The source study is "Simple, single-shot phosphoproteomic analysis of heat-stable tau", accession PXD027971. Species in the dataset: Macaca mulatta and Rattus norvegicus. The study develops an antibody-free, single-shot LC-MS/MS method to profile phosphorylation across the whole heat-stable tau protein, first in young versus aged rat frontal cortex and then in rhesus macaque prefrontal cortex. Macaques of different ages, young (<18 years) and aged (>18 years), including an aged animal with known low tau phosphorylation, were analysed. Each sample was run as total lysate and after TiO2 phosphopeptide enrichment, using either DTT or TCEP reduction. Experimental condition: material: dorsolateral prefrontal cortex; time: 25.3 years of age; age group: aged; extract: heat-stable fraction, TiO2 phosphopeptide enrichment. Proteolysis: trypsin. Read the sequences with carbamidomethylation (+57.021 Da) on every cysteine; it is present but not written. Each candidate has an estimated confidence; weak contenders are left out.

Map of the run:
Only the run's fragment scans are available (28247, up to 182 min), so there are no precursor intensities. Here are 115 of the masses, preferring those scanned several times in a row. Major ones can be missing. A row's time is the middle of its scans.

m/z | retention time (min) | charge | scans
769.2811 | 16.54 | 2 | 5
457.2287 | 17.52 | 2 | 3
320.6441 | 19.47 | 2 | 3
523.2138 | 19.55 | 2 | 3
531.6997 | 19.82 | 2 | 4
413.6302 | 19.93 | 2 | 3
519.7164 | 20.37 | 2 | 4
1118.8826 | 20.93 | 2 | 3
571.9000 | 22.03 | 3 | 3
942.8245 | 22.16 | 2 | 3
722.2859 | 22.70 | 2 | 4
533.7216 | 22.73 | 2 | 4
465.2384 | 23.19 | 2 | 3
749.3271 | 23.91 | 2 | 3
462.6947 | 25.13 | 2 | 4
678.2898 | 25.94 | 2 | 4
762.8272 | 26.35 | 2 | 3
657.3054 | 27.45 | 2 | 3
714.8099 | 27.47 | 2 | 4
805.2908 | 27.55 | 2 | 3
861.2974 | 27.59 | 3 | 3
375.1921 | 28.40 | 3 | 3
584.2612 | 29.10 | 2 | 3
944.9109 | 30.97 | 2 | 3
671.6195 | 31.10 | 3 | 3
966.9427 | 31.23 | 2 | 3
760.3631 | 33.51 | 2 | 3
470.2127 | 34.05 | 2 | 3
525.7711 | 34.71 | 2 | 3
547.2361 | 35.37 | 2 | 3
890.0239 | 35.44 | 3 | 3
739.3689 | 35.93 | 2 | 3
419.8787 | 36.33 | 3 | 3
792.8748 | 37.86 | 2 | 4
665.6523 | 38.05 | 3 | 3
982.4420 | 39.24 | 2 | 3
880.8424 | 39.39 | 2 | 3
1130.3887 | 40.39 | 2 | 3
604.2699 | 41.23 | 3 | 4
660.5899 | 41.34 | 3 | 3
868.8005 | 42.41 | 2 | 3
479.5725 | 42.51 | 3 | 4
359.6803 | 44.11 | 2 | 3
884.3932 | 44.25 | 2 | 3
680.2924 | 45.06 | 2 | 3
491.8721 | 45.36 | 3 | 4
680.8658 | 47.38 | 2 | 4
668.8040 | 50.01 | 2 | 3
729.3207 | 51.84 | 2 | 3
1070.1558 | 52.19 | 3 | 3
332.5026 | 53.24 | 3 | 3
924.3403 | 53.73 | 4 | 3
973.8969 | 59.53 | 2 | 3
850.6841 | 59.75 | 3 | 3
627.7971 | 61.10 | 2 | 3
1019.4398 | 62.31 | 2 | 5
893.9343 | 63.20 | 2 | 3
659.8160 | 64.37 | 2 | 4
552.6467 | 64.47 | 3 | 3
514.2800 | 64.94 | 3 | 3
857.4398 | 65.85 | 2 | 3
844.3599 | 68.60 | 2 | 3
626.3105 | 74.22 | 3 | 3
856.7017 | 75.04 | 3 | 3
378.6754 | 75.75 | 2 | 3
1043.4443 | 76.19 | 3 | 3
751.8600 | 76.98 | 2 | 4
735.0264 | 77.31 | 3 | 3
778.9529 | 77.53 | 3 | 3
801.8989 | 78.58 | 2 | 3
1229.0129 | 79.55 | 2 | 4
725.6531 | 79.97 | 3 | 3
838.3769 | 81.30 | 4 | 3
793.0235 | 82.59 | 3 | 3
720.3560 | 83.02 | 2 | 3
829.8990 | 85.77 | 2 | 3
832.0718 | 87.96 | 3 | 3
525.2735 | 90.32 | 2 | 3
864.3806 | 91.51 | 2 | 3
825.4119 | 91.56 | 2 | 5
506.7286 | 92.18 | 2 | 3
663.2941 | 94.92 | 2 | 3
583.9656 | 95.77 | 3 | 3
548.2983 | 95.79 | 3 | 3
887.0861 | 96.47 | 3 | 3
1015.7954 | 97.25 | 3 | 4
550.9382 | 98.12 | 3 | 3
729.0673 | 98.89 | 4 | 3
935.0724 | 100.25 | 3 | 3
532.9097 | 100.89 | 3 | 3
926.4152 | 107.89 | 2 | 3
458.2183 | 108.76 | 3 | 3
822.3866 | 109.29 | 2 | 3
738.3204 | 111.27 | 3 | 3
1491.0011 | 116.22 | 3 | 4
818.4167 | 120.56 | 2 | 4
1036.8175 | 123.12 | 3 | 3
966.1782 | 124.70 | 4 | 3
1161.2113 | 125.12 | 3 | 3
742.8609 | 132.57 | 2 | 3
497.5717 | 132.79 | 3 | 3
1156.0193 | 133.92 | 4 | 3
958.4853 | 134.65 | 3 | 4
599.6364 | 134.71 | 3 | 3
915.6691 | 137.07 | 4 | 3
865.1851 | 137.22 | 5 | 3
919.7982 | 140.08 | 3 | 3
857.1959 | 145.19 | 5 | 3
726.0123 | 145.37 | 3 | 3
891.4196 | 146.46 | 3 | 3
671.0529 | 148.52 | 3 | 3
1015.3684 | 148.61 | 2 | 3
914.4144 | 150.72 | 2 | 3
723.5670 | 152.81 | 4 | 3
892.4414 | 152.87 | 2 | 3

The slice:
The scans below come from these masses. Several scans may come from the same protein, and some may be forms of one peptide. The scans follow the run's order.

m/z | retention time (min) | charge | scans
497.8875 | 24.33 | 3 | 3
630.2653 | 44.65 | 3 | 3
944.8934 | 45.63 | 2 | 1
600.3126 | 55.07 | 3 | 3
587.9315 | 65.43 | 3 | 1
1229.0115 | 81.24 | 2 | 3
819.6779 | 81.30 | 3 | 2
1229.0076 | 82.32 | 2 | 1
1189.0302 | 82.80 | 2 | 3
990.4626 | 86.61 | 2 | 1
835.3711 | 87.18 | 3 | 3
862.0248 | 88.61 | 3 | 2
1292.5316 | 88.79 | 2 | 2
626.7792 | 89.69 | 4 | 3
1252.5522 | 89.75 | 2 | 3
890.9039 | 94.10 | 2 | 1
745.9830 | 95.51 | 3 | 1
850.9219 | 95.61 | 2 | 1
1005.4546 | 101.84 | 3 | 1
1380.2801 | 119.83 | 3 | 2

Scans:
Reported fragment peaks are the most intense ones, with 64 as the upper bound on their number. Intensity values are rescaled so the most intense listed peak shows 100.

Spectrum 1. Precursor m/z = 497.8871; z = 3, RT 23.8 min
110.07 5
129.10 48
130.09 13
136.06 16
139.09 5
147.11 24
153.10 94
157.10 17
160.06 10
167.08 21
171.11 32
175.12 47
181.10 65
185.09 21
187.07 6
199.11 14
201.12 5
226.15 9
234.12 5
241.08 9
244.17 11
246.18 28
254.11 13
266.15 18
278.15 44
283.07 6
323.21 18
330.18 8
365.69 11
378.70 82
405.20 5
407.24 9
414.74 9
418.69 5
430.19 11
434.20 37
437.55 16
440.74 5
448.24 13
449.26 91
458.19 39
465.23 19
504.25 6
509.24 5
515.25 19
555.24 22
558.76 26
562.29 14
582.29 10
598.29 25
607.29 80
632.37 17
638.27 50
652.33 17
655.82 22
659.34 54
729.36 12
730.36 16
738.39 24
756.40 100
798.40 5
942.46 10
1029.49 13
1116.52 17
Annotated peaks: y1 = 175.12; y4 = 434.20; y5 = 562.29; y6 = 659.34; y6^2+ = 330.18; y7 = 756.40; y7^2+ = 378.70; y9 = 942.46; y10 = 1029.49; y10^2+ = 515.25; y11 = 1116.52; y11^2+ = 558.76; y12^2+ = 607.29; y12^3+ = 405.20; y13^2+ = 655.82; y13^3+ = 437.55; y7-H2O = 738.39; y12-H2O^2+ = 598.29; b2-H3PO4 = 181.10; b3-H3PO4 = 278.15; b6-H3PO4 = 509.24; b7-H3PO4 = 638.27; prec-H3PO4^3+ = 465.23; internal PS-CO = 157.10; internal PS-H2O = 167.08; internal PS = 185.09; internal GE = 187.07; internal PK = 226.15; internal PPK = 323.21; internal PSSGE = 458.19; internal PPSSGE = 555.24; internal PPKSGD = 582.29
Call: T[+79.9663]PPSSGEPPKSGDR
Estimated probability: 99%
Protein: a variant or close relative of Microtubule-associated protein tau (MAPT, P57786)

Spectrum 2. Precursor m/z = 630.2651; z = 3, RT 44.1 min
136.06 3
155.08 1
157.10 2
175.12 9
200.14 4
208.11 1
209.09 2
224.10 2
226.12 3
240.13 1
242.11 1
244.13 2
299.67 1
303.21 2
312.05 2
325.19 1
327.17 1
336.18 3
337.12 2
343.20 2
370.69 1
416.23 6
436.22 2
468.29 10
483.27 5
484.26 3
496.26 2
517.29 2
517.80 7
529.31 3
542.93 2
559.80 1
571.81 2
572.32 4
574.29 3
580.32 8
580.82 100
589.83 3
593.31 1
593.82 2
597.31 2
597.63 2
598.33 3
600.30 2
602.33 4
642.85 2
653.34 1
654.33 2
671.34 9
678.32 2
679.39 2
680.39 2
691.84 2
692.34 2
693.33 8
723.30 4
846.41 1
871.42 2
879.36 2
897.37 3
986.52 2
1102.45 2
Annotated peaks: y1 = 175.12; y4 = 416.23; y6 = 574.29; y7 = 671.34; y7^2+ = 336.18; b7 = 723.30; b9 = 897.37; y7-H2O = 653.34; y7-NH3 = 654.33; y7-H2O^2+ = 327.17; y8-H3PO4^2+ = 370.69; b9-H2O = 879.36
Call: SGDRSGYSSPGS[+79.9663]PGTPGSR
Estimated probability: 85%
Other possibilities: another sequence or form - 15%
Protein: Microtubule-associated protein tau (MAPT, P57786)

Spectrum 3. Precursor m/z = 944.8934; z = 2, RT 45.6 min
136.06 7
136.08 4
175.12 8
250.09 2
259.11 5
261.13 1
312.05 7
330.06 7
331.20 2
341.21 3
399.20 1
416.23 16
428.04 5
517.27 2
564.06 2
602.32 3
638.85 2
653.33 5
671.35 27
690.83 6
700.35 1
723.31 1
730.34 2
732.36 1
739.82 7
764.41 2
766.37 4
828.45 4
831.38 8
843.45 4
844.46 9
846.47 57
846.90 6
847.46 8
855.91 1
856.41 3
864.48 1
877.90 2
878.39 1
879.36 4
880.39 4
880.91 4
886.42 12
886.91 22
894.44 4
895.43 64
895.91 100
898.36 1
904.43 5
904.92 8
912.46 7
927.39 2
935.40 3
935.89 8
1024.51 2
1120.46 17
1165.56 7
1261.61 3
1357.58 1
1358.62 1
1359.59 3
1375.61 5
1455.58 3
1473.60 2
Same neutral mass as scan 2, in a different charge state. A modification may sit on another residue here, which would move the fragments between the two sites. Shared peaks include scan 2's b7, y1, y4 and y7.
Annotated peaks: y1 = 175.12; y4 = 416.23; y5 = 517.27; y7 = 671.35; y10 = 912.46; y15 = 1473.60; b7 = 723.31; y4-NH3 = 399.20; y7-H2O = 653.33; y10-H2O = 894.44; y10-NH3 = 895.43; y16-H3PO4^2+ = 766.37; b9-H3PO4 = 879.36; b12-H3PO4 = 1120.46; b15-H2O = 1455.58; prec-H3PO4^2+ = 895.91; prec-H2O^2+ = 935.89; Imm-Y = 136.08
Call: SGDRSGYSS[+79.9663]PGSPGTPGSR
Estimated probability: 70%
Other possibilities: SGDRSGYS[+79.9663]SPGSPGTPGSR - 15%
Protein: Microtubule-associated protein tau (MAPT, P57786)

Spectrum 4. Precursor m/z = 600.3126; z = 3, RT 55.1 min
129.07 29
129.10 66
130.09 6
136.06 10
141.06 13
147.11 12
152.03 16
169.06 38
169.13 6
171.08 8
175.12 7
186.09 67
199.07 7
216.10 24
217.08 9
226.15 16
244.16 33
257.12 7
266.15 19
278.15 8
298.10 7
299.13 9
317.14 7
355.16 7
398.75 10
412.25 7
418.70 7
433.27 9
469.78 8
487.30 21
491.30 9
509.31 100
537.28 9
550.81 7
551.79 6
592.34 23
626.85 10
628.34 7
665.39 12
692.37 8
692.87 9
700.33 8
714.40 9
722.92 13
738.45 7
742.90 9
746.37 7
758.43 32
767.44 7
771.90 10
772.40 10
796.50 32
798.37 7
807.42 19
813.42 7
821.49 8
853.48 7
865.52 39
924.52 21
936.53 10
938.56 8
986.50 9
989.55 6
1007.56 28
Annotated peaks: y1 = 147.11; y2 = 244.16; y4 = 412.25; y5 = 509.31; y9 = 986.50; y13^2+ = 714.40; y14^2+ = 771.90; y15^2+ = 807.42; b2 = 186.09; b3 = 257.12; b7 = 700.33; b8 = 813.42; y1-H2O = 129.10; y1-NH3 = 130.09; y2-H2O = 226.15; y6-H3PO4 = 592.34; y14-H3PO4^2+ = 722.92; y15-H3PO4^2+ = 758.43; b2-NH3 = 169.06; internal PPA = 266.15; y14^2+ isotope = 772.40
Call: GQAN[+0.9840]ATRIPAKT[+79.9663]PPAPK
Estimated probability: 90%
Protein: Microtubule-associated protein tau (MAPT, P57786)

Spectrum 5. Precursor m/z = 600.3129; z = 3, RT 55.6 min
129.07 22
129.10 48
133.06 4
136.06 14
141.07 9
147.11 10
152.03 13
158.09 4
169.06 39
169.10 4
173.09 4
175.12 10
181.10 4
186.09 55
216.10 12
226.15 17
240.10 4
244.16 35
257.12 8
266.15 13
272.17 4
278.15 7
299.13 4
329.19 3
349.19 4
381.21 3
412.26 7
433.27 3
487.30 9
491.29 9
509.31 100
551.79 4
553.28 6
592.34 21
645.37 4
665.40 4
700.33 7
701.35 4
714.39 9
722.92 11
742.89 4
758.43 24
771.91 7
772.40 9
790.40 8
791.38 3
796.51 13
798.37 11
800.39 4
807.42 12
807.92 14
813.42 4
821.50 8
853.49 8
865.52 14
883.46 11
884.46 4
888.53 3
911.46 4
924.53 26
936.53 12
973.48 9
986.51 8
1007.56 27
The same precursor as scan 4. Recurring here: that scan's y1, y2, y4, y5, y9, y13^2+, y14^2+ and y15^2+.
Annotated peaks: y1 = 147.11; y2 = 244.16; y4 = 412.26; y5 = 509.31; y9 = 986.51; y13^2+ = 714.39; y14^2+ = 771.91; y15^2+ = 807.42; b2 = 186.09; b3 = 257.12; b7 = 700.33; b8 = 813.42; y1-H2O = 129.10; y2-H2O = 226.15; y6-H3PO4 = 592.34; y9-H3PO4 = 888.53; y13-H3PO4^2+ = 665.40; y14-H3PO4^2+ = 722.92; y15-H3PO4^2+ = 758.43; b2-NH3 = 169.06; b3-NH3 = 240.10; a2 = 158.09; internal PA = 169.10; internal AT = 173.09; internal PPA = 266.15; internal ATR = 329.19; y14^2+ isotope = 772.40; y15^2+ isotope = 807.92
Call: GQAN[+0.9840]ATRIPAKT[+79.9663]PPAPK
Estimated probability: 90%
Protein: Microtubule-associated protein tau (MAPT, P57786)

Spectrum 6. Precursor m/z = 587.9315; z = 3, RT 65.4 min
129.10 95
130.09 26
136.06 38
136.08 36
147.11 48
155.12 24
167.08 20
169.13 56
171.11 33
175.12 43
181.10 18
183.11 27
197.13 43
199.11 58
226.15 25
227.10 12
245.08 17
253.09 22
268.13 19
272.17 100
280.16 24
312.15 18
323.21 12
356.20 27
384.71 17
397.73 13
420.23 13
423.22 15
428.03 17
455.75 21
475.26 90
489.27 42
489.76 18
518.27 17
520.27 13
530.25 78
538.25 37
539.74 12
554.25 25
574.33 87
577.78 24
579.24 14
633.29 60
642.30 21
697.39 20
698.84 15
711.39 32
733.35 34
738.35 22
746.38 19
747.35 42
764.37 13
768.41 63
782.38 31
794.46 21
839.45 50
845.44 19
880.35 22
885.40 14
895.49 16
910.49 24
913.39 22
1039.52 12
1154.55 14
Annotated peaks: y1 = 175.12; y4 = 475.26; y5 = 574.33; y6 = 711.39; y6^2+ = 356.20; y7 = 768.41; y7^2+ = 384.71; y8 = 839.45; y8^2+ = 420.23; y9 = 910.49; y9^2+ = 455.75; y10 = 1039.52; y10^2+ = 520.27; y11 = 1154.55; y11^2+ = 577.78; y12^2+ = 642.30; y13^2+ = 698.84; y15^3+ = 554.25; b2 = 199.11; y12-H2O^2+ = 633.29; y14-H3PO4^2+ = 733.35; b2-H2O = 181.10; b3-H3PO4 = 268.13; a2 = 171.11
Call: TPS[+79.9663]LEDEAAGHVTQAR
Estimated probability: 85%
Other possibilities: T[+79.9663]PSLEDEAAGHVTQAR - 15%
Protein: Microtubule-associated protein tau (MAPT, P57786)

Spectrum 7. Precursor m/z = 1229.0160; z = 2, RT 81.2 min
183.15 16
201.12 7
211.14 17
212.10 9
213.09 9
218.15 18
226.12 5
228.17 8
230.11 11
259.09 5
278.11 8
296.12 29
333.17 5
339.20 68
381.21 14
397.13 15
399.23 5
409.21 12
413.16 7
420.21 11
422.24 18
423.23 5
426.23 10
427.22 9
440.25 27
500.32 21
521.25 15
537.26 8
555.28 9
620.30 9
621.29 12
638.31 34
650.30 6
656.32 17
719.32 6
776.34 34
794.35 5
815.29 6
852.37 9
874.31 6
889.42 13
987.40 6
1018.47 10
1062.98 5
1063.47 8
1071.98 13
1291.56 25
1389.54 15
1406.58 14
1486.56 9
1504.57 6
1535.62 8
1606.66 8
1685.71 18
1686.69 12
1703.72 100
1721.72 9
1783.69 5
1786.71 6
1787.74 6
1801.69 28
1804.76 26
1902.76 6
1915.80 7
Annotated peaks: y2 = 218.15; y3 = 333.17; y4 = 420.21; y5 = 521.25; y6 = 650.30; y8 = 874.31; y9 = 987.40; y13 = 1389.54; y14 = 1504.57; y17 = 1801.69; y18 = 1902.76; b4 = 427.22; b5 = 555.28; b6 = 656.32; y2-NH3 = 201.12; y7-H3PO4 = 719.32; y8-H3PO4 = 776.34; y9-H3PO4 = 889.42; y10-H3PO4 = 1018.47; y13-H3PO4 = 1291.56; y14-H3PO4 = 1406.58; y14-H2O = 1486.56; y15-H3PO4 = 1535.62; y16-H3PO4 = 1606.66; y17-H3PO4 = 1703.72; y17-H2O = 1783.69; y17-H3PO4^2+ = 852.37; y18-H3PO4 = 1804.76; y21-H3PO4^2+ = 1071.98; b3-H2O = 296.12; b4-H2O = 409.21; b5-H2O = 537.26; b6-H2O = 638.31; a4 = 399.23; internal PL-CO = 183.15; internal PL = 211.14; internal QT-H2O = 212.10; internal QT = 230.11; internal EE = 259.09; internal PLQ = 339.20; internal PAED = 413.16; internal SPLQ = 426.23; internal PLQT = 440.25
Call: ESPLQTPAEDGSEELGS[+79.9663]ETSDAK
Estimated probability: 99%
Protein: Microtubule-associated protein tau (MAPT, P57786)

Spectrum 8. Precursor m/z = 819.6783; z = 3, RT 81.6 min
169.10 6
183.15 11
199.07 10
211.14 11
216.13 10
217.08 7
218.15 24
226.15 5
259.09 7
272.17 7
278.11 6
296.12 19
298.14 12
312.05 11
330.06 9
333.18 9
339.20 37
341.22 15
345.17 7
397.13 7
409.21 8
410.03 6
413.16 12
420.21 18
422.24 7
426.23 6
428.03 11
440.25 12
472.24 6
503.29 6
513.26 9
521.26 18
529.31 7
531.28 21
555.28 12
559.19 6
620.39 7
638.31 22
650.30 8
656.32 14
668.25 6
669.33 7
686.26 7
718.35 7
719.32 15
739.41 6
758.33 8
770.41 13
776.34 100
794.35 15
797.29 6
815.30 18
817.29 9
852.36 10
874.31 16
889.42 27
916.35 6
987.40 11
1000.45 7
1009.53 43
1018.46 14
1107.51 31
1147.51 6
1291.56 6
The same neutral mass as scan 7, at another charge and at about the same time. Recurring here: scan 7's b6, y2, y3, y4, y5, y6, y8 and y9.
Annotated peaks: y2 = 218.15; y3 = 333.18; y4 = 420.21; y5 = 521.26; y6 = 650.30; y7 = 817.29; y8 = 874.31; y9 = 987.40; b2 = 217.08; b5 = 555.28; b6 = 656.32; y7-H3PO4 = 719.32; y8-H3PO4 = 776.34; y9-H3PO4 = 889.42; y10-H3PO4 = 1018.46; y11-H3PO4 = 1147.51; y13-H3PO4 = 1291.56; y17-H3PO4^2+ = 852.36; b2-H2O = 199.07; b3-H2O = 296.12; b4-H2O = 409.21; b6-H2O = 638.31; internal PA = 169.10; internal PL-CO = 183.15; internal PL = 211.14; internal EE = 259.09; internal PAE = 298.14; internal PLQ = 339.20; internal PAED = 413.16; internal SPLQ = 426.23; internal PLQT = 440.25
Call: ESPLQTPAEDGSEELGS[+79.9663]ETSDAK
Estimated probability: 99%
Protein: Microtubule-associated protein tau (MAPT, P57786)

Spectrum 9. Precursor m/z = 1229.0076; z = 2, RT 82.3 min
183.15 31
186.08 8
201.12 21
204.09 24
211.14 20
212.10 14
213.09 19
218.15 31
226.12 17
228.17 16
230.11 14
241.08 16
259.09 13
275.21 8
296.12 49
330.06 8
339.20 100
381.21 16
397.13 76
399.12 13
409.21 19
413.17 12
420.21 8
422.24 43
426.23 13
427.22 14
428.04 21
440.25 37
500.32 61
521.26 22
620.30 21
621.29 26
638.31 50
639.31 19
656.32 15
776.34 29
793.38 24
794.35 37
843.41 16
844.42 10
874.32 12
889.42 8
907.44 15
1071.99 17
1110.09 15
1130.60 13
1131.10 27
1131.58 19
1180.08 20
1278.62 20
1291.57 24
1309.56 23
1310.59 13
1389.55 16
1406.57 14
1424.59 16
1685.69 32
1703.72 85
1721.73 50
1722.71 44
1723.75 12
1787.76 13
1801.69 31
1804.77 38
The same neutral mass as scan 8, at another charge. A modification may sit on another residue here, which would move the fragments between the two sites. Shared peaks include scan 8's b6, y2, y4 and y5.
Annotated peaks: y2 = 218.15; y4 = 420.21; y5 = 521.26; y8 = 794.35; y9 = 907.44; y13 = 1389.55; y17 = 1801.69; b4 = 427.22; b6 = 656.32; y2-NH3 = 201.12; y8-H2O = 776.34; y9-H2O = 889.42; y13-H3PO4 = 1291.57; y14-H3PO4 = 1406.57; y17-H3PO4 = 1703.72; y18-H3PO4 = 1804.77; y21-H3PO4^2+ = 1071.99; b3-H2O = 296.12; b4-H2O = 409.21; b6-H2O = 638.31; b6-NH3 = 639.31; internal PLQ = 339.20; internal PAED = 413.17; internal SPLQ = 426.23; internal PLQT = 440.25
Call: ESPLQTPAEDGS[+79.9663]EELGSETSDAK
Estimated probability: 70%
Other possibilities: ESPLQTPAEDGSEELGS[+79.9663]ETSDAK - 25%
Protein: Microtubule-associated protein tau (MAPT, P57786)

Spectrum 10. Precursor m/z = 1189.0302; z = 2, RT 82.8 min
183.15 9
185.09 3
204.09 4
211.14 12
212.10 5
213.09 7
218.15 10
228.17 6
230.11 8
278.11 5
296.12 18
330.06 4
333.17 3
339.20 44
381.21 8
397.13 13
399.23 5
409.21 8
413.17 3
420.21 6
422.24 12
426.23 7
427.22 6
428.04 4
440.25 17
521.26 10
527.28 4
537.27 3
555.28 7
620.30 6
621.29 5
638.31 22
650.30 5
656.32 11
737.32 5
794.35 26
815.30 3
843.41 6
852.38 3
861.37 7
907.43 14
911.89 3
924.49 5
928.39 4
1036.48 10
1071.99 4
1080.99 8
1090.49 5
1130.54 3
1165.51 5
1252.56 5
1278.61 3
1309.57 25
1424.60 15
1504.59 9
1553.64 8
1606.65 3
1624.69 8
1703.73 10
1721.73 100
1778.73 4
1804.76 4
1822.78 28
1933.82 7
Compared with scan 8, the neutral mass is about 79.97 Da lighter. The peaks in common include that scan's b5, b6, y2, y3, y4, y5 and y6. Shifted by that mass: that scan's y7 to 737.32, y8 to 794.35, y9 to 907.43.
Annotated peaks: y2 = 218.15; y3 = 333.17; y4 = 420.21; y5 = 521.26; y6 = 650.30; y7 = 737.32; y8 = 794.35; y9 = 907.43; y10 = 1036.48; y11 = 1165.51; y12 = 1252.56; y13 = 1309.57; y14 = 1424.60; y15 = 1553.64; y16 = 1624.69; y17 = 1721.73; y17^2+ = 861.37; y18 = 1822.78; y18^2+ = 911.89; y21^2+ = 1080.99; b4 = 427.22; b5 = 555.28; b6 = 656.32; y17-H2O = 1703.73; y18-H2O = 1804.76; y19-NH3 = 1933.82; y21-H2O^2+ = 1071.99; b3-H2O = 296.12; b4-H2O = 409.21; b5-H2O = 537.27; b6-H2O = 638.31; a4 = 399.23; a5 = 527.28; internal PL-CO = 183.15; internal SP = 185.09; internal PL = 211.14; internal QT-H2O = 212.10; internal QT = 230.11; internal PLQ = 339.20; internal PAED = 413.17; internal SPLQ = 426.23; internal PLQT = 440.25
Call: ESPLQTPAEDGSEELGSETSDAK
Estimated probability: 99%
Protein: Microtubule-associated protein tau (MAPT, P57786)

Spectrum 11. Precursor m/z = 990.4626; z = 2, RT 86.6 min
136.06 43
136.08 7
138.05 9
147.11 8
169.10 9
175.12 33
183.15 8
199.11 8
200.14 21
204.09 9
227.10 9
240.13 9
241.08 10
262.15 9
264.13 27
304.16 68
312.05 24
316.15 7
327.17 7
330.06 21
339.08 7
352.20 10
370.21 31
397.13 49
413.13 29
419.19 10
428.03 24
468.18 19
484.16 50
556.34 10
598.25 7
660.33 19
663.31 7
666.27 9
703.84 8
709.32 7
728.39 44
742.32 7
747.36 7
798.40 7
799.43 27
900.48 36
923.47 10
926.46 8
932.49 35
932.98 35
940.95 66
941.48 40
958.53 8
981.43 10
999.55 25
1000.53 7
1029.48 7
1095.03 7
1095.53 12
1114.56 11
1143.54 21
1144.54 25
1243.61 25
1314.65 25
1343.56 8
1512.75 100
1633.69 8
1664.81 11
Annotated peaks: y1 = 175.12; y2 = 304.16; y3 = 419.19; y6 = 728.39; y7 = 799.43; y8 = 900.48; y9 = 999.55; y10 = 1114.56; y11 = 1243.61; y12 = 1314.65; y14 = 1512.75; b2 = 200.14; b4 = 468.18; y15-H3PO4^2+ = 798.40; b4-H3PO4 = 370.21; prec-H3PO4^2+ = 941.48; internal AP = 169.10; internal PT = 199.11; internal DVT = 316.15
Call: AKST[+79.9663]PTAEDVTAPLVDER
Estimated probability: 85%
Other possibilities: AKS[+79.9663]TPTAEDVTAPLVDER - 10%
Protein: Microtubule-associated protein tau (MAPT, P57786)

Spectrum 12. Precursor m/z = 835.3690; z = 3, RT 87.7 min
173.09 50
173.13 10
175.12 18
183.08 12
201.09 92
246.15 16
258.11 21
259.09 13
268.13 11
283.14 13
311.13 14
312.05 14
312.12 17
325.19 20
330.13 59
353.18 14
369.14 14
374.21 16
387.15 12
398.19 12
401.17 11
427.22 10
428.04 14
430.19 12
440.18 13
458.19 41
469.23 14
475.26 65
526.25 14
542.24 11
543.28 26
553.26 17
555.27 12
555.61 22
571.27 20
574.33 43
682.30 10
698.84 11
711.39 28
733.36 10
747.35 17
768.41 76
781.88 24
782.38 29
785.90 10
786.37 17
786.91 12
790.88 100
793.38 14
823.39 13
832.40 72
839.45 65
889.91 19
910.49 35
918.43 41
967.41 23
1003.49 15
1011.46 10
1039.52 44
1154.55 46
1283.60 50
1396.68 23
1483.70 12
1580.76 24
Compared with scan 6, this peptide measures about 742.31 Da heavier. Recurring here: that scan's y5, y6, y7, y8, y9, y10, y11 and y13^2+.
Annotated peaks: y1 = 175.12; y2 = 246.15; y3 = 374.21; y4 = 475.26; y5 = 574.33; y6 = 711.39; y7 = 768.41; y8 = 839.45; y9 = 910.49; y10 = 1039.52; y11 = 1154.55; y12 = 1283.60; y13 = 1396.68; y13^2+ = 698.84; y14 = 1483.70; y15 = 1580.76; y15^2+ = 790.88; y18^2+ = 967.41; b2 = 201.09; b3 = 330.13; b4 = 401.17; b5 = 458.19; b6 = 571.27; y14-H2O^2+ = 733.36; y15-H2O^2+ = 781.88; y16-H3PO4^2+ = 832.40; y17-H3PO4^2+ = 889.91; y18-H3PO4^2+ = 918.43; b2-H2O = 183.08; b3-H2O = 312.12; b5-H2O = 440.18; b6-H2O = 553.26; a2 = 173.09; a5 = 430.19; a6 = 543.28; internal EAG = 258.11; internal EE = 259.09; internal EEAG = 387.15; internal PSLE = 427.22; internal PSLED = 542.24; y15-H2O^2+ isotope = 782.38
Call: AEEAGIGDT[+79.9663]PSLEDEAAGHVTQAR
Estimated probability: 98%
Protein: Microtubule-associated protein tau (MAPT, P57786)

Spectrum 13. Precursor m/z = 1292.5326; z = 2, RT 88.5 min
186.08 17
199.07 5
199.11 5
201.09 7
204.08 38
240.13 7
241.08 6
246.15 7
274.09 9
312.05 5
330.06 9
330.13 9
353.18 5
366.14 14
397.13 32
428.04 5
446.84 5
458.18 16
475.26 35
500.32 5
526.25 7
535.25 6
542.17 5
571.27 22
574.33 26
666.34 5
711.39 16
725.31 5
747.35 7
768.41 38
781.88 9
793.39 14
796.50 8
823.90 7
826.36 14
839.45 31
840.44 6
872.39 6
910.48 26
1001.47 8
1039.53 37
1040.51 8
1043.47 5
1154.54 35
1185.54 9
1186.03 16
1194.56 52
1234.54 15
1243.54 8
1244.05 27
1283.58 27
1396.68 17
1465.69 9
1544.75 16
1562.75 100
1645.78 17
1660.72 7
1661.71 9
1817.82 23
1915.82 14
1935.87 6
Against scan 12, this peptide measures about 79.97 Da heavier. Shared peaks include scan 12's y6, y7, y8, y9, y10, y11, y12 and y13. Shifted by that mass: scan 12's y15 to 1660.72.
Annotated peaks: y2 = 246.15; y4 = 475.26; y5 = 574.33; y6 = 711.39; y7 = 768.41; y8 = 839.45; y9 = 910.48; y10 = 1039.53; y11 = 1154.54; y12 = 1283.58; y13 = 1396.68; y15 = 1660.72; b2 = 201.09; b3 = 330.13; b5 = 458.18; b6 = 571.27; y14-H3PO4 = 1465.69; y15-H3PO4 = 1562.75; y15-H3PO4^2+ = 781.88; y16-H3PO4^2+ = 872.39; y18-H3PO4 = 1915.82; y20-H3PO4^2+ = 1043.47; b8-H2O = 725.31; b9-H3PO4 = 826.36; prec-H3PO4^2+ = 1243.54; y15 isotope = 1661.71
Call: AEEAGIGDT[+79.9663]PS[+79.9663]LEDEAAGHVTQAR
Estimated probability: 99%
Protein: Microtubule-associated protein tau (MAPT, P57786)

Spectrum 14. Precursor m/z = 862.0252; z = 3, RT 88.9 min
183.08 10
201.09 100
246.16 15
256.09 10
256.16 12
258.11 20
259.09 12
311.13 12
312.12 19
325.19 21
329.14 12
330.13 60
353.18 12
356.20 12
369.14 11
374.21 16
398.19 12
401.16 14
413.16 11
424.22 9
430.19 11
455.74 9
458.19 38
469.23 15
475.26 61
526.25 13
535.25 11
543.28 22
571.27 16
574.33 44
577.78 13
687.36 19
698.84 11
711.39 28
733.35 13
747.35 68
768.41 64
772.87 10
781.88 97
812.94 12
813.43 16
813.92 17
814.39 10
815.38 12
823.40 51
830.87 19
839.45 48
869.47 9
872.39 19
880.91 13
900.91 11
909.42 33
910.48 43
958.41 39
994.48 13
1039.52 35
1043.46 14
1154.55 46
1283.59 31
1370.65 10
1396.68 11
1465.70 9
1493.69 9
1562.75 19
Same neutral mass as scan 13, in a different charge state and at about the same time. Shared peaks include that scan's y6, y7, y8, y9, y10, y11, y12 and y13.
Annotated peaks: y2 = 246.16; y3 = 374.21; y4 = 475.26; y5 = 574.33; y6 = 711.39; y6^2+ = 356.20; y7 = 768.41; y8 = 839.45; y9 = 910.48; y9^2+ = 455.74; y10 = 1039.52; y11 = 1154.55; y11^2+ = 577.78; y12 = 1283.59; y13 = 1396.68; y13^2+ = 698.84; y15^2+ = 830.87; b2 = 201.09; b3 = 330.13; b4 = 401.16; b5 = 458.19; b6 = 571.27; y14-H3PO4 = 1465.70; y14-H3PO4^2+ = 733.35; y15-H3PO4 = 1562.75; y15-H3PO4^2+ = 781.88; y16-H3PO4^2+ = 872.39; y18-H3PO4^2+ = 958.41; y20-H3PO4^2+ = 1043.46; b2-H2O = 183.08; b3-H2O = 312.12; a5 = 430.19; a6 = 543.28; internal EAG = 258.11; internal EE = 259.09; internal EAAG = 329.14
Call: AEEAGIGDT[+79.9663]PS[+79.9663]LEDEAAGHVTQAR
Estimated probability: 99%
Protein: Microtubule-associated protein tau (MAPT, P57786)

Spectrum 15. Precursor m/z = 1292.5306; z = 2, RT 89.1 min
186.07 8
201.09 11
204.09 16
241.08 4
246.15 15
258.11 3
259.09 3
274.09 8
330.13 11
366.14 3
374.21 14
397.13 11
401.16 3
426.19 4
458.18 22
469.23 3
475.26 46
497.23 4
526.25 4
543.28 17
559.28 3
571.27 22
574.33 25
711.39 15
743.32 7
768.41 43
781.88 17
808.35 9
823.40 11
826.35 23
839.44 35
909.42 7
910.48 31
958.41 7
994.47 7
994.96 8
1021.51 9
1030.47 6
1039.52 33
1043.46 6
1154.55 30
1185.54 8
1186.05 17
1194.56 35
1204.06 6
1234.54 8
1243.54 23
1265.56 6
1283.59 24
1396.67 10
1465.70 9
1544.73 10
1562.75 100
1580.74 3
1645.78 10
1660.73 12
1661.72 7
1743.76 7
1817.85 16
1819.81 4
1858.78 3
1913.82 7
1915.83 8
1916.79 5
Same precursor as scan 13. The peaks in common include scan 13's y7, y8, y9, y10, y11, y12, y13 and y15.
Annotated peaks: y2 = 246.15; y3 = 374.21; y4 = 475.26; y5 = 574.33; y6 = 711.39; y7 = 768.41; y8 = 839.44; y9 = 910.48; y10 = 1039.52; y11 = 1154.55; y12 = 1283.59; y13 = 1396.67; y15 = 1660.73; b2 = 201.09; b3 = 330.13; b4 = 401.16; b5 = 458.18; b6 = 571.27; b8 = 743.32; y10-H2O = 1021.51; y14-H3PO4 = 1465.70; y15-H3PO4 = 1562.75; y15-H3PO4^2+ = 781.88; y16-H3PO4 = 1743.76; y17-H3PO4 = 1858.78; y18-H3PO4^2+ = 958.41; y20-H3PO4^2+ = 1043.46; b9-H3PO4 = 826.35; a6 = 543.28; prec-H3PO4^2+ = 1243.54; internal EE-H2O = 241.08; internal EAG = 258.11; internal EE = 259.09
Call: AEEAGIGDT[+79.9663]PS[+79.9663]LEDEAAGHVTQAR
Estimated probability: 99%
Protein: Microtubule-associated protein tau (MAPT, P57786)

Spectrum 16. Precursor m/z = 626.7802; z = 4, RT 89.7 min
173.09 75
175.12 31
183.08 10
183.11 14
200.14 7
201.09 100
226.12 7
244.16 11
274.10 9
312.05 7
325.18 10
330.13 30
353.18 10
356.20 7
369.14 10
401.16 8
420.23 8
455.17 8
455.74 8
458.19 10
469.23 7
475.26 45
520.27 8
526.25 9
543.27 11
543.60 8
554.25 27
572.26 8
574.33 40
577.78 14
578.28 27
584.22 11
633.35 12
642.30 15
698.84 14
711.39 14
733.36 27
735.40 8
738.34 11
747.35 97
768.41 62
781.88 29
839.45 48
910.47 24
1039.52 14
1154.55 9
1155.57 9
Same neutral mass as scan 12, in a different charge state, but 2 min later. A modification may sit on another residue here, which would move the fragments between the two sites. The peaks in common include scan 12's y4, y5, y6, y7, y8, y10, y11 and y13^2+.
Annotated peaks: y1 = 175.12; y4 = 475.26; y5 = 574.33; y6 = 711.39; y6^2+ = 356.20; y7 = 768.41; y8 = 839.45; y8^2+ = 420.23; y9^2+ = 455.74; y10 = 1039.52; y10^2+ = 520.27; y11 = 1154.55; y11^2+ = 577.78; y12^2+ = 642.30; y13^2+ = 698.84; y15^3+ = 554.25; b2 = 201.09; b3 = 330.13; b4 = 401.16; b5 = 458.19; y15-H3PO4^2+ = 781.88; b2-H2O = 183.08; a2 = 173.09; internal GDT = 274.10; y11 isotope = 1155.57
Call: AEEAGIGDTPS[+79.9663]LEDEAAGHVTQAR
Estimated probability: 85%
Other possibilities: AEEAGIGDT[+79.9663]PSLEDEAAGHVTQAR - 10%
Protein: Microtubule-associated protein tau (MAPT, P57786)

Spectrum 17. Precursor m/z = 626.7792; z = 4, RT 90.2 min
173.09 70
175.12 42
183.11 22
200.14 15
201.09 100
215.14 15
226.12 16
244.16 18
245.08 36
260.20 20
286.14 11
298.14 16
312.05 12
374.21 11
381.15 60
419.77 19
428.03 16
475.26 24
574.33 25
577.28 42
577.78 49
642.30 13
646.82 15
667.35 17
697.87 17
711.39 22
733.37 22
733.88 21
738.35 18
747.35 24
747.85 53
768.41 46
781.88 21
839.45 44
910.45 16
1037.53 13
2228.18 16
Same neutral mass as scan 12, at another charge, but 3 min later. A modification may sit on another residue here, which would move the fragments between the two sites. The peaks in common include scan 12's b2, y1, y3, y4, y5, y6, y7 and y8.
Annotated peaks: y1 = 175.12; y3 = 374.21; y4 = 475.26; y5 = 574.33; y6 = 711.39; y7 = 768.41; y8 = 839.45; y11^2+ = 577.78; y12^2+ = 642.30; b2 = 201.09; y15-H3PO4^2+ = 781.88; a2 = 173.09; internal ED = 245.08; internal IGD = 286.14
Call: AEEAGIGDTPS[+79.9663]LEDEAAGHVTQAR
Estimated probability: 80%
Other possibilities: AEEAGIGDT[+79.9663]PSLEDEAAGHVTQAR - 20%
Protein: Microtubule-associated protein tau (MAPT, P57786)

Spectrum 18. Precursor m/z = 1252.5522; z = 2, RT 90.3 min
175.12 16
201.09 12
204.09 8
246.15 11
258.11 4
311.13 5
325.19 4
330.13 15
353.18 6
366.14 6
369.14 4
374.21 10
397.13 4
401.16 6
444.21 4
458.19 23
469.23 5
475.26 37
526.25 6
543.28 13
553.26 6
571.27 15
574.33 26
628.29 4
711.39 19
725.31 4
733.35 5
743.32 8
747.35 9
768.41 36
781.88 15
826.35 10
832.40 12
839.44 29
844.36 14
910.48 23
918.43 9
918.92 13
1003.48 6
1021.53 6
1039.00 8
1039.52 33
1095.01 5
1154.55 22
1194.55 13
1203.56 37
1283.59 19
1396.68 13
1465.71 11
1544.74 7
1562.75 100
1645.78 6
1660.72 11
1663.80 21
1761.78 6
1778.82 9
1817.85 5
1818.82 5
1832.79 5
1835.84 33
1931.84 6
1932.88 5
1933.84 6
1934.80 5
The same neutral mass as scan 16, in a different charge state. Recurring here: scan 16's y1, y4, y5, y6, y7, y8, y10 and y11.
Annotated peaks: y1 = 175.12; y2 = 246.15; y3 = 374.21; y4 = 475.26; y5 = 574.33; y6 = 711.39; y7 = 768.41; y8 = 839.44; y9 = 910.48; y10 = 1039.52; y11 = 1154.55; y12 = 1283.59; y13 = 1396.68; y15 = 1660.72; y16 = 1761.78; y18 = 1933.84; b2 = 201.09; b3 = 330.13; b4 = 401.16; b5 = 458.19; b6 = 571.27; b7 = 628.29; b8 = 743.32; b9 = 844.36; y14-H3PO4 = 1465.71; y14-H3PO4^2+ = 733.35; y15-H3PO4 = 1562.75; y15-H3PO4^2+ = 781.88; y16-H3PO4 = 1663.80; y16-H3PO4^2+ = 832.40; y17-H3PO4 = 1778.82; y18-H3PO4 = 1835.84; y18-H3PO4^2+ = 918.43; y20-H3PO4^2+ = 1003.48; y21-H3PO4^2+ = 1039.00; b6-H2O = 553.26; b8-H2O = 725.31; b9-H2O = 826.35; b19-H3PO4 = 1832.79; b20-H3PO4 = 1931.84; a6 = 543.28; prec-H3PO4^2+ = 1203.56; internal EAG = 258.11; y18-H3PO4^2+ isotope = 918.92
Call: AEEAGIGDTPS[+79.9663]LEDEAAGHVTQAR
Estimated probability: 99%
Protein: Microtubule-associated protein tau (MAPT, P57786)

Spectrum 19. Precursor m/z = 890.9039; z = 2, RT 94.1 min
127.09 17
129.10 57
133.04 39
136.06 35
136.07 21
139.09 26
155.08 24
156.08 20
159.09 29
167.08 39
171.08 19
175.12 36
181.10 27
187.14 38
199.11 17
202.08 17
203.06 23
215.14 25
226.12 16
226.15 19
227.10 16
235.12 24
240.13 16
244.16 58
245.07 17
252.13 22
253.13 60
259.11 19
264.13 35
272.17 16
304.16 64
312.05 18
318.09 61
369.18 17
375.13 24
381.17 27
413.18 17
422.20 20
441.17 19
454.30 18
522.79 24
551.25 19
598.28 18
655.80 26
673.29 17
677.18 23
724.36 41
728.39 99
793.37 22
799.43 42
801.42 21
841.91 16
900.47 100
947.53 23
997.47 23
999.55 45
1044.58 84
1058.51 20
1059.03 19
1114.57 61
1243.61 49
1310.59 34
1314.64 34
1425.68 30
Against scan 11, the neutral mass is about 199.12 Da lighter. Shared peaks include scan 11's y2, y6, y7, y8, y9, y10, y11 and y12.
Annotated peaks: y1 = 175.12; y2 = 304.16; y6 = 728.39; y7 = 799.43; y8 = 900.47; y9 = 999.55; y10 = 1114.57; y11 = 1243.61; y12 = 1314.64; b2-H3PO4 = 171.08; b4-H3PO4 = 369.18; prec-H3PO4^2+ = 841.91
Call: ST[+79.9663]PTAEDVTAPLVDER
Estimated probability: 60%
Other possibilities: S[+79.9663]TPTAEDVTAPLVDER - 35%
Protein: Microtubule-associated protein tau (MAPT, P57786)

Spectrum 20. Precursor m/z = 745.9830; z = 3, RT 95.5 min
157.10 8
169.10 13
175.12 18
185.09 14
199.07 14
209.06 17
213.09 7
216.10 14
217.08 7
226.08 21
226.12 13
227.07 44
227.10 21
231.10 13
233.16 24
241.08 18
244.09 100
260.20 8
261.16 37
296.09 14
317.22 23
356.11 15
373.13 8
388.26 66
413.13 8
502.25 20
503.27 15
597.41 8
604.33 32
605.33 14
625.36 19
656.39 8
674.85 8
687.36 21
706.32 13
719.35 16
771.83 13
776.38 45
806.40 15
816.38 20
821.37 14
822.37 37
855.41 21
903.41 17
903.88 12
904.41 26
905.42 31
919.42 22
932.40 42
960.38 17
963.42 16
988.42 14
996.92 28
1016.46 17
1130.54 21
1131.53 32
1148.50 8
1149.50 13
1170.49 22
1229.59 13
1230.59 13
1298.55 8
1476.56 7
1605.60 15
Annotated peaks: y2 = 260.20; y3 = 317.22; y4 = 388.26; y6 = 604.33; y7 = 719.35; y8 = 776.38; y9 = 905.42; y11 = 1170.49; y12 = 1298.55; y13^2+ = 706.32; y14^2+ = 771.83; y15^2+ = 822.37; y16^2+ = 903.88; y17^2+ = 932.40; y18^2+ = 996.92; b2 = 244.09; b3 = 373.13; y10-NH3 = 1016.46; y18-NH3^2+ = 988.42; b2-H2O = 226.08; b2-NH3 = 227.07; b3-NH3 = 356.11; b4-NH3 = 413.13; a2 = 216.10; internal DT-H2O = 199.07; internal DT = 217.08
Call: DQEGYTMLQDQEGDTDAGLK plus a sodium ion in place of a proton (+21.982 Da), site not determined
Estimated probability: 90%
Protein: Microtubule-associated protein tau (MAPT, P57786)

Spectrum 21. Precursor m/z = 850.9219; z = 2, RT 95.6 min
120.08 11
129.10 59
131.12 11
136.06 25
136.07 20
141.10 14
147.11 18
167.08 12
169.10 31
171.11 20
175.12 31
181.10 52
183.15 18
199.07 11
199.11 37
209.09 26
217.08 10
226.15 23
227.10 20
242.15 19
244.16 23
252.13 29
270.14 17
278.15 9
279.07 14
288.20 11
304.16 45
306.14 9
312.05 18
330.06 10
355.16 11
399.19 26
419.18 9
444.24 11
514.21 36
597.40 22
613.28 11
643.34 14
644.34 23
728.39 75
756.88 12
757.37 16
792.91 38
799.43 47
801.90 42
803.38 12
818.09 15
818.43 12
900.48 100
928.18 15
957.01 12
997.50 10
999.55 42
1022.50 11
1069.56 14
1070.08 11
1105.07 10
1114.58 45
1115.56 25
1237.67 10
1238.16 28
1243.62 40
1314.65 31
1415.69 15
Relative to scan 11, the neutral mass is about 279.08 Da lighter. Shared peaks include that scan's y3, y6, y7, y8, y9, y10, y11 and y12.
Annotated peaks: y1 = 175.12; y2 = 304.16; y3 = 419.18; y6 = 728.39; y7 = 799.43; y8 = 900.48; y9 = 999.55; y10 = 1114.58; y11 = 1243.62; y12 = 1314.65; y13 = 1415.69; y14^2+ = 756.88; internal PTA-H2O = 252.13; internal PTA = 270.14; internal PTAE = 399.19; internal PTAED = 514.21; internal PTAEDV = 613.28
Call: STPTAEDVTAPLVDER
Estimated probability: 99%
Protein: Microtubule-associated protein tau (MAPT, P57786)

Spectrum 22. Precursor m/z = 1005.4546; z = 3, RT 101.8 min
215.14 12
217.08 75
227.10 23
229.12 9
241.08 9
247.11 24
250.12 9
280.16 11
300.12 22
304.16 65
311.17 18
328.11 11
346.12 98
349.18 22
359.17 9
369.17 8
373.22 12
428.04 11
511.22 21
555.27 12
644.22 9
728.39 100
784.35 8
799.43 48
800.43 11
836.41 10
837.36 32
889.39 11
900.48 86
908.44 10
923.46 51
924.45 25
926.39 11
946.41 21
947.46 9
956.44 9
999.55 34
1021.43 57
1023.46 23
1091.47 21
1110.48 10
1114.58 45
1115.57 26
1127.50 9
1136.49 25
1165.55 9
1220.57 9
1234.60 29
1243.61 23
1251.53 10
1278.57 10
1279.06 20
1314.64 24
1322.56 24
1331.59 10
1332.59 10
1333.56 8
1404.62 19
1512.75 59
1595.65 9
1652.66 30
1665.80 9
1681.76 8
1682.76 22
Annotated peaks: y2 = 304.16; y6 = 728.39; y7 = 799.43; y8 = 900.48; y9 = 999.55; y10 = 1114.58; y11 = 1243.61; y12 = 1314.64; y14 = 1512.75; y24^2+ = 1278.57; b2 = 217.08; b3 = 346.12; b3-H2O = 328.11; b14-H3PO4 = 1404.62
Call: SEELGS[+79.9663]ETSDAKSTPTAEDVTAPLVDER
Estimated probability: 25%
Other possibilities: SEELGSETSDAKST[+79.9663]PTAEDVTAPLVDER - 20%; SEELGSETS[+79.9663]DAKSTPTAEDVTAPLVDER - 15%; SEELGSETSDAKS[+79.9663]TPTAEDVTAPLVDER - 10%; another sequence or form - 30%
Protein: Microtubule-associated protein tau (MAPT, P57786), if the peptide is right

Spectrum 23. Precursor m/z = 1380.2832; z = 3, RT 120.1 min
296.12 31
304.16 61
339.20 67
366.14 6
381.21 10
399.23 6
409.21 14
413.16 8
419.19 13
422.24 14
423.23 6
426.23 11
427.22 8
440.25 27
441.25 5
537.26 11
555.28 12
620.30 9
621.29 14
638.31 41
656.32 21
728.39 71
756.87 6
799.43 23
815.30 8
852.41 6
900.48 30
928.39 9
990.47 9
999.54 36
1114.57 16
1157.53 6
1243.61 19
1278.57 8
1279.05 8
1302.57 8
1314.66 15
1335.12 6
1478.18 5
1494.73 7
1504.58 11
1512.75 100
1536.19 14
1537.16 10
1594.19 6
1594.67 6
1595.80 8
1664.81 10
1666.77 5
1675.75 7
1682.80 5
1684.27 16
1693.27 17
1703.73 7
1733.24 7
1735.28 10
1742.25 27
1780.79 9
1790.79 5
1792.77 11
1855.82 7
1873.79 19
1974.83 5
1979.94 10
Compared with scan 7, this peptide measures about 1681.81 Da heavier. Shared peaks include that scan's b4, b5 and b6.
Annotated peaks: y2 = 304.16; y3 = 419.19; y6 = 728.39; y7 = 799.43; y8 = 900.48; y9 = 999.54; y10 = 1114.57; y11 = 1243.61; y12 = 1314.66; y14 = 1512.75; y14^2+ = 756.87; y16 = 1780.79; y18 = 1979.94; y18^2+ = 990.47; y24^2+ = 1278.57; y25^2+ = 1335.12; y29^2+ = 1536.19; y33^2+ = 1742.25; y34^2+ = 1792.77; b4 = 427.22; b5 = 555.28; b6 = 656.32; y14-H2O = 1494.73; y15-H3PO4 = 1595.80; y15-H2O = 1675.75; y16-H3PO4 = 1682.80; y33-H3PO4^2+ = 1693.27; y33-H2O^2+ = 1733.24; b3-H2O = 296.12; b4-H2O = 409.21; b5-H2O = 537.26; b6-H2O = 638.31; internal PLQ = 339.20; internal PAED = 413.16; internal SPLQ = 426.23; internal PLQT = 440.25
Call: ESPLQTPAEDGSEELGSETSDAKST[+79.9663]PTAEDVTAPLVDER
Estimated probability: 85%
Other possibilities: ESPLQTPAEDGSEELGSETSDAKS[+79.9663]TPTAEDVTAPLVDER - 10%
Protein: Microtubule-associated protein tau (MAPT, P57786)

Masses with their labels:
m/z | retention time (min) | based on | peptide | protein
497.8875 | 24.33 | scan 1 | T[+79.9663]PPSSGEPPKSGDR | a variant or close relative of MAPT
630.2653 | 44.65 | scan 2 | SGDRSGYSSPGS[+79.9663]PGTPGSR | MAPT
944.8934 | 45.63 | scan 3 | SGDRSGYSS[+79.9663]PGSPGTPGSR (site uncertain) | MAPT
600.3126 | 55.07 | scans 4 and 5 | GQAN[+0.9840]ATRIPAKT[+79.9663]PPAPK | MAPT
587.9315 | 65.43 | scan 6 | TPS[+79.9663]LEDEAAGHVTQAR (site uncertain) | MAPT
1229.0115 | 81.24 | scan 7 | ESPLQTPAEDGSEELGS[+79.9663]ETSDAK | MAPT
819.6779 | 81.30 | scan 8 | ESPLQTPAEDGSEELGS[+79.9663]ETSDAK | MAPT
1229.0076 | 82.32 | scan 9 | ESPLQTPAEDGS[+79.9663]EELGSETSDAK (site uncertain) | MAPT
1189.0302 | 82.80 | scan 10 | ESPLQTPAEDGSEELGSETSDAK | MAPT
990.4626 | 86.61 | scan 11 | AKST[+79.9663]PTAEDVTAPLVDER (site uncertain) | MAPT
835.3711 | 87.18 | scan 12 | AEEAGIGDT[+79.9663]PSLEDEAAGHVTQAR | MAPT
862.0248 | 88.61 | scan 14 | AEEAGIGDT[+79.9663]PS[+79.9663]LEDEAAGHVTQAR | MAPT
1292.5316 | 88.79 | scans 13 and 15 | AEEAGIGDT[+79.9663]PS[+79.9663]LEDEAAGHVTQAR | MAPT
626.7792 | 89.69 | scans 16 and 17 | AEEAGIGDTPS[+79.9663]LEDEAAGHVTQAR (site uncertain) | MAPT
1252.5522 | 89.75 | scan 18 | AEEAGIGDTPS[+79.9663]LEDEAAGHVTQAR | MAPT
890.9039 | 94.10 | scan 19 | ST[+79.9663]PTAEDVTAPLVDER (site uncertain) | MAPT
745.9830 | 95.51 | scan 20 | DQEGYTMLQDQEGDTDAGLK plus a sodium ion in place of a proton (+21.982 Da), site not determined | MAPT
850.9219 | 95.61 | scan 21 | STPTAEDVTAPLVDER | MAPT
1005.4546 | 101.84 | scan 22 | SEELGS[+79.9663]ETSDAKSTPTAEDVTAPLVDER (only a guess) | MAPT, if the peptide is right
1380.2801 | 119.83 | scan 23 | ESPLQTPAEDGSEELGSETSDAKST[+79.9663]PTAEDVTAPLVDER (site uncertain) | MAPT

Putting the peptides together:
- Scans 1, 2, 3, 4, 5, 6, 7, 8, 9, 10, 11, 12, 13, 14, 15, 16, 17, 18, 19, 20, 21 and 23: 10 peptides of Microtubule-associated protein tau (MAPT, P57786) or of its close relatives. Scan 22 may belong here too.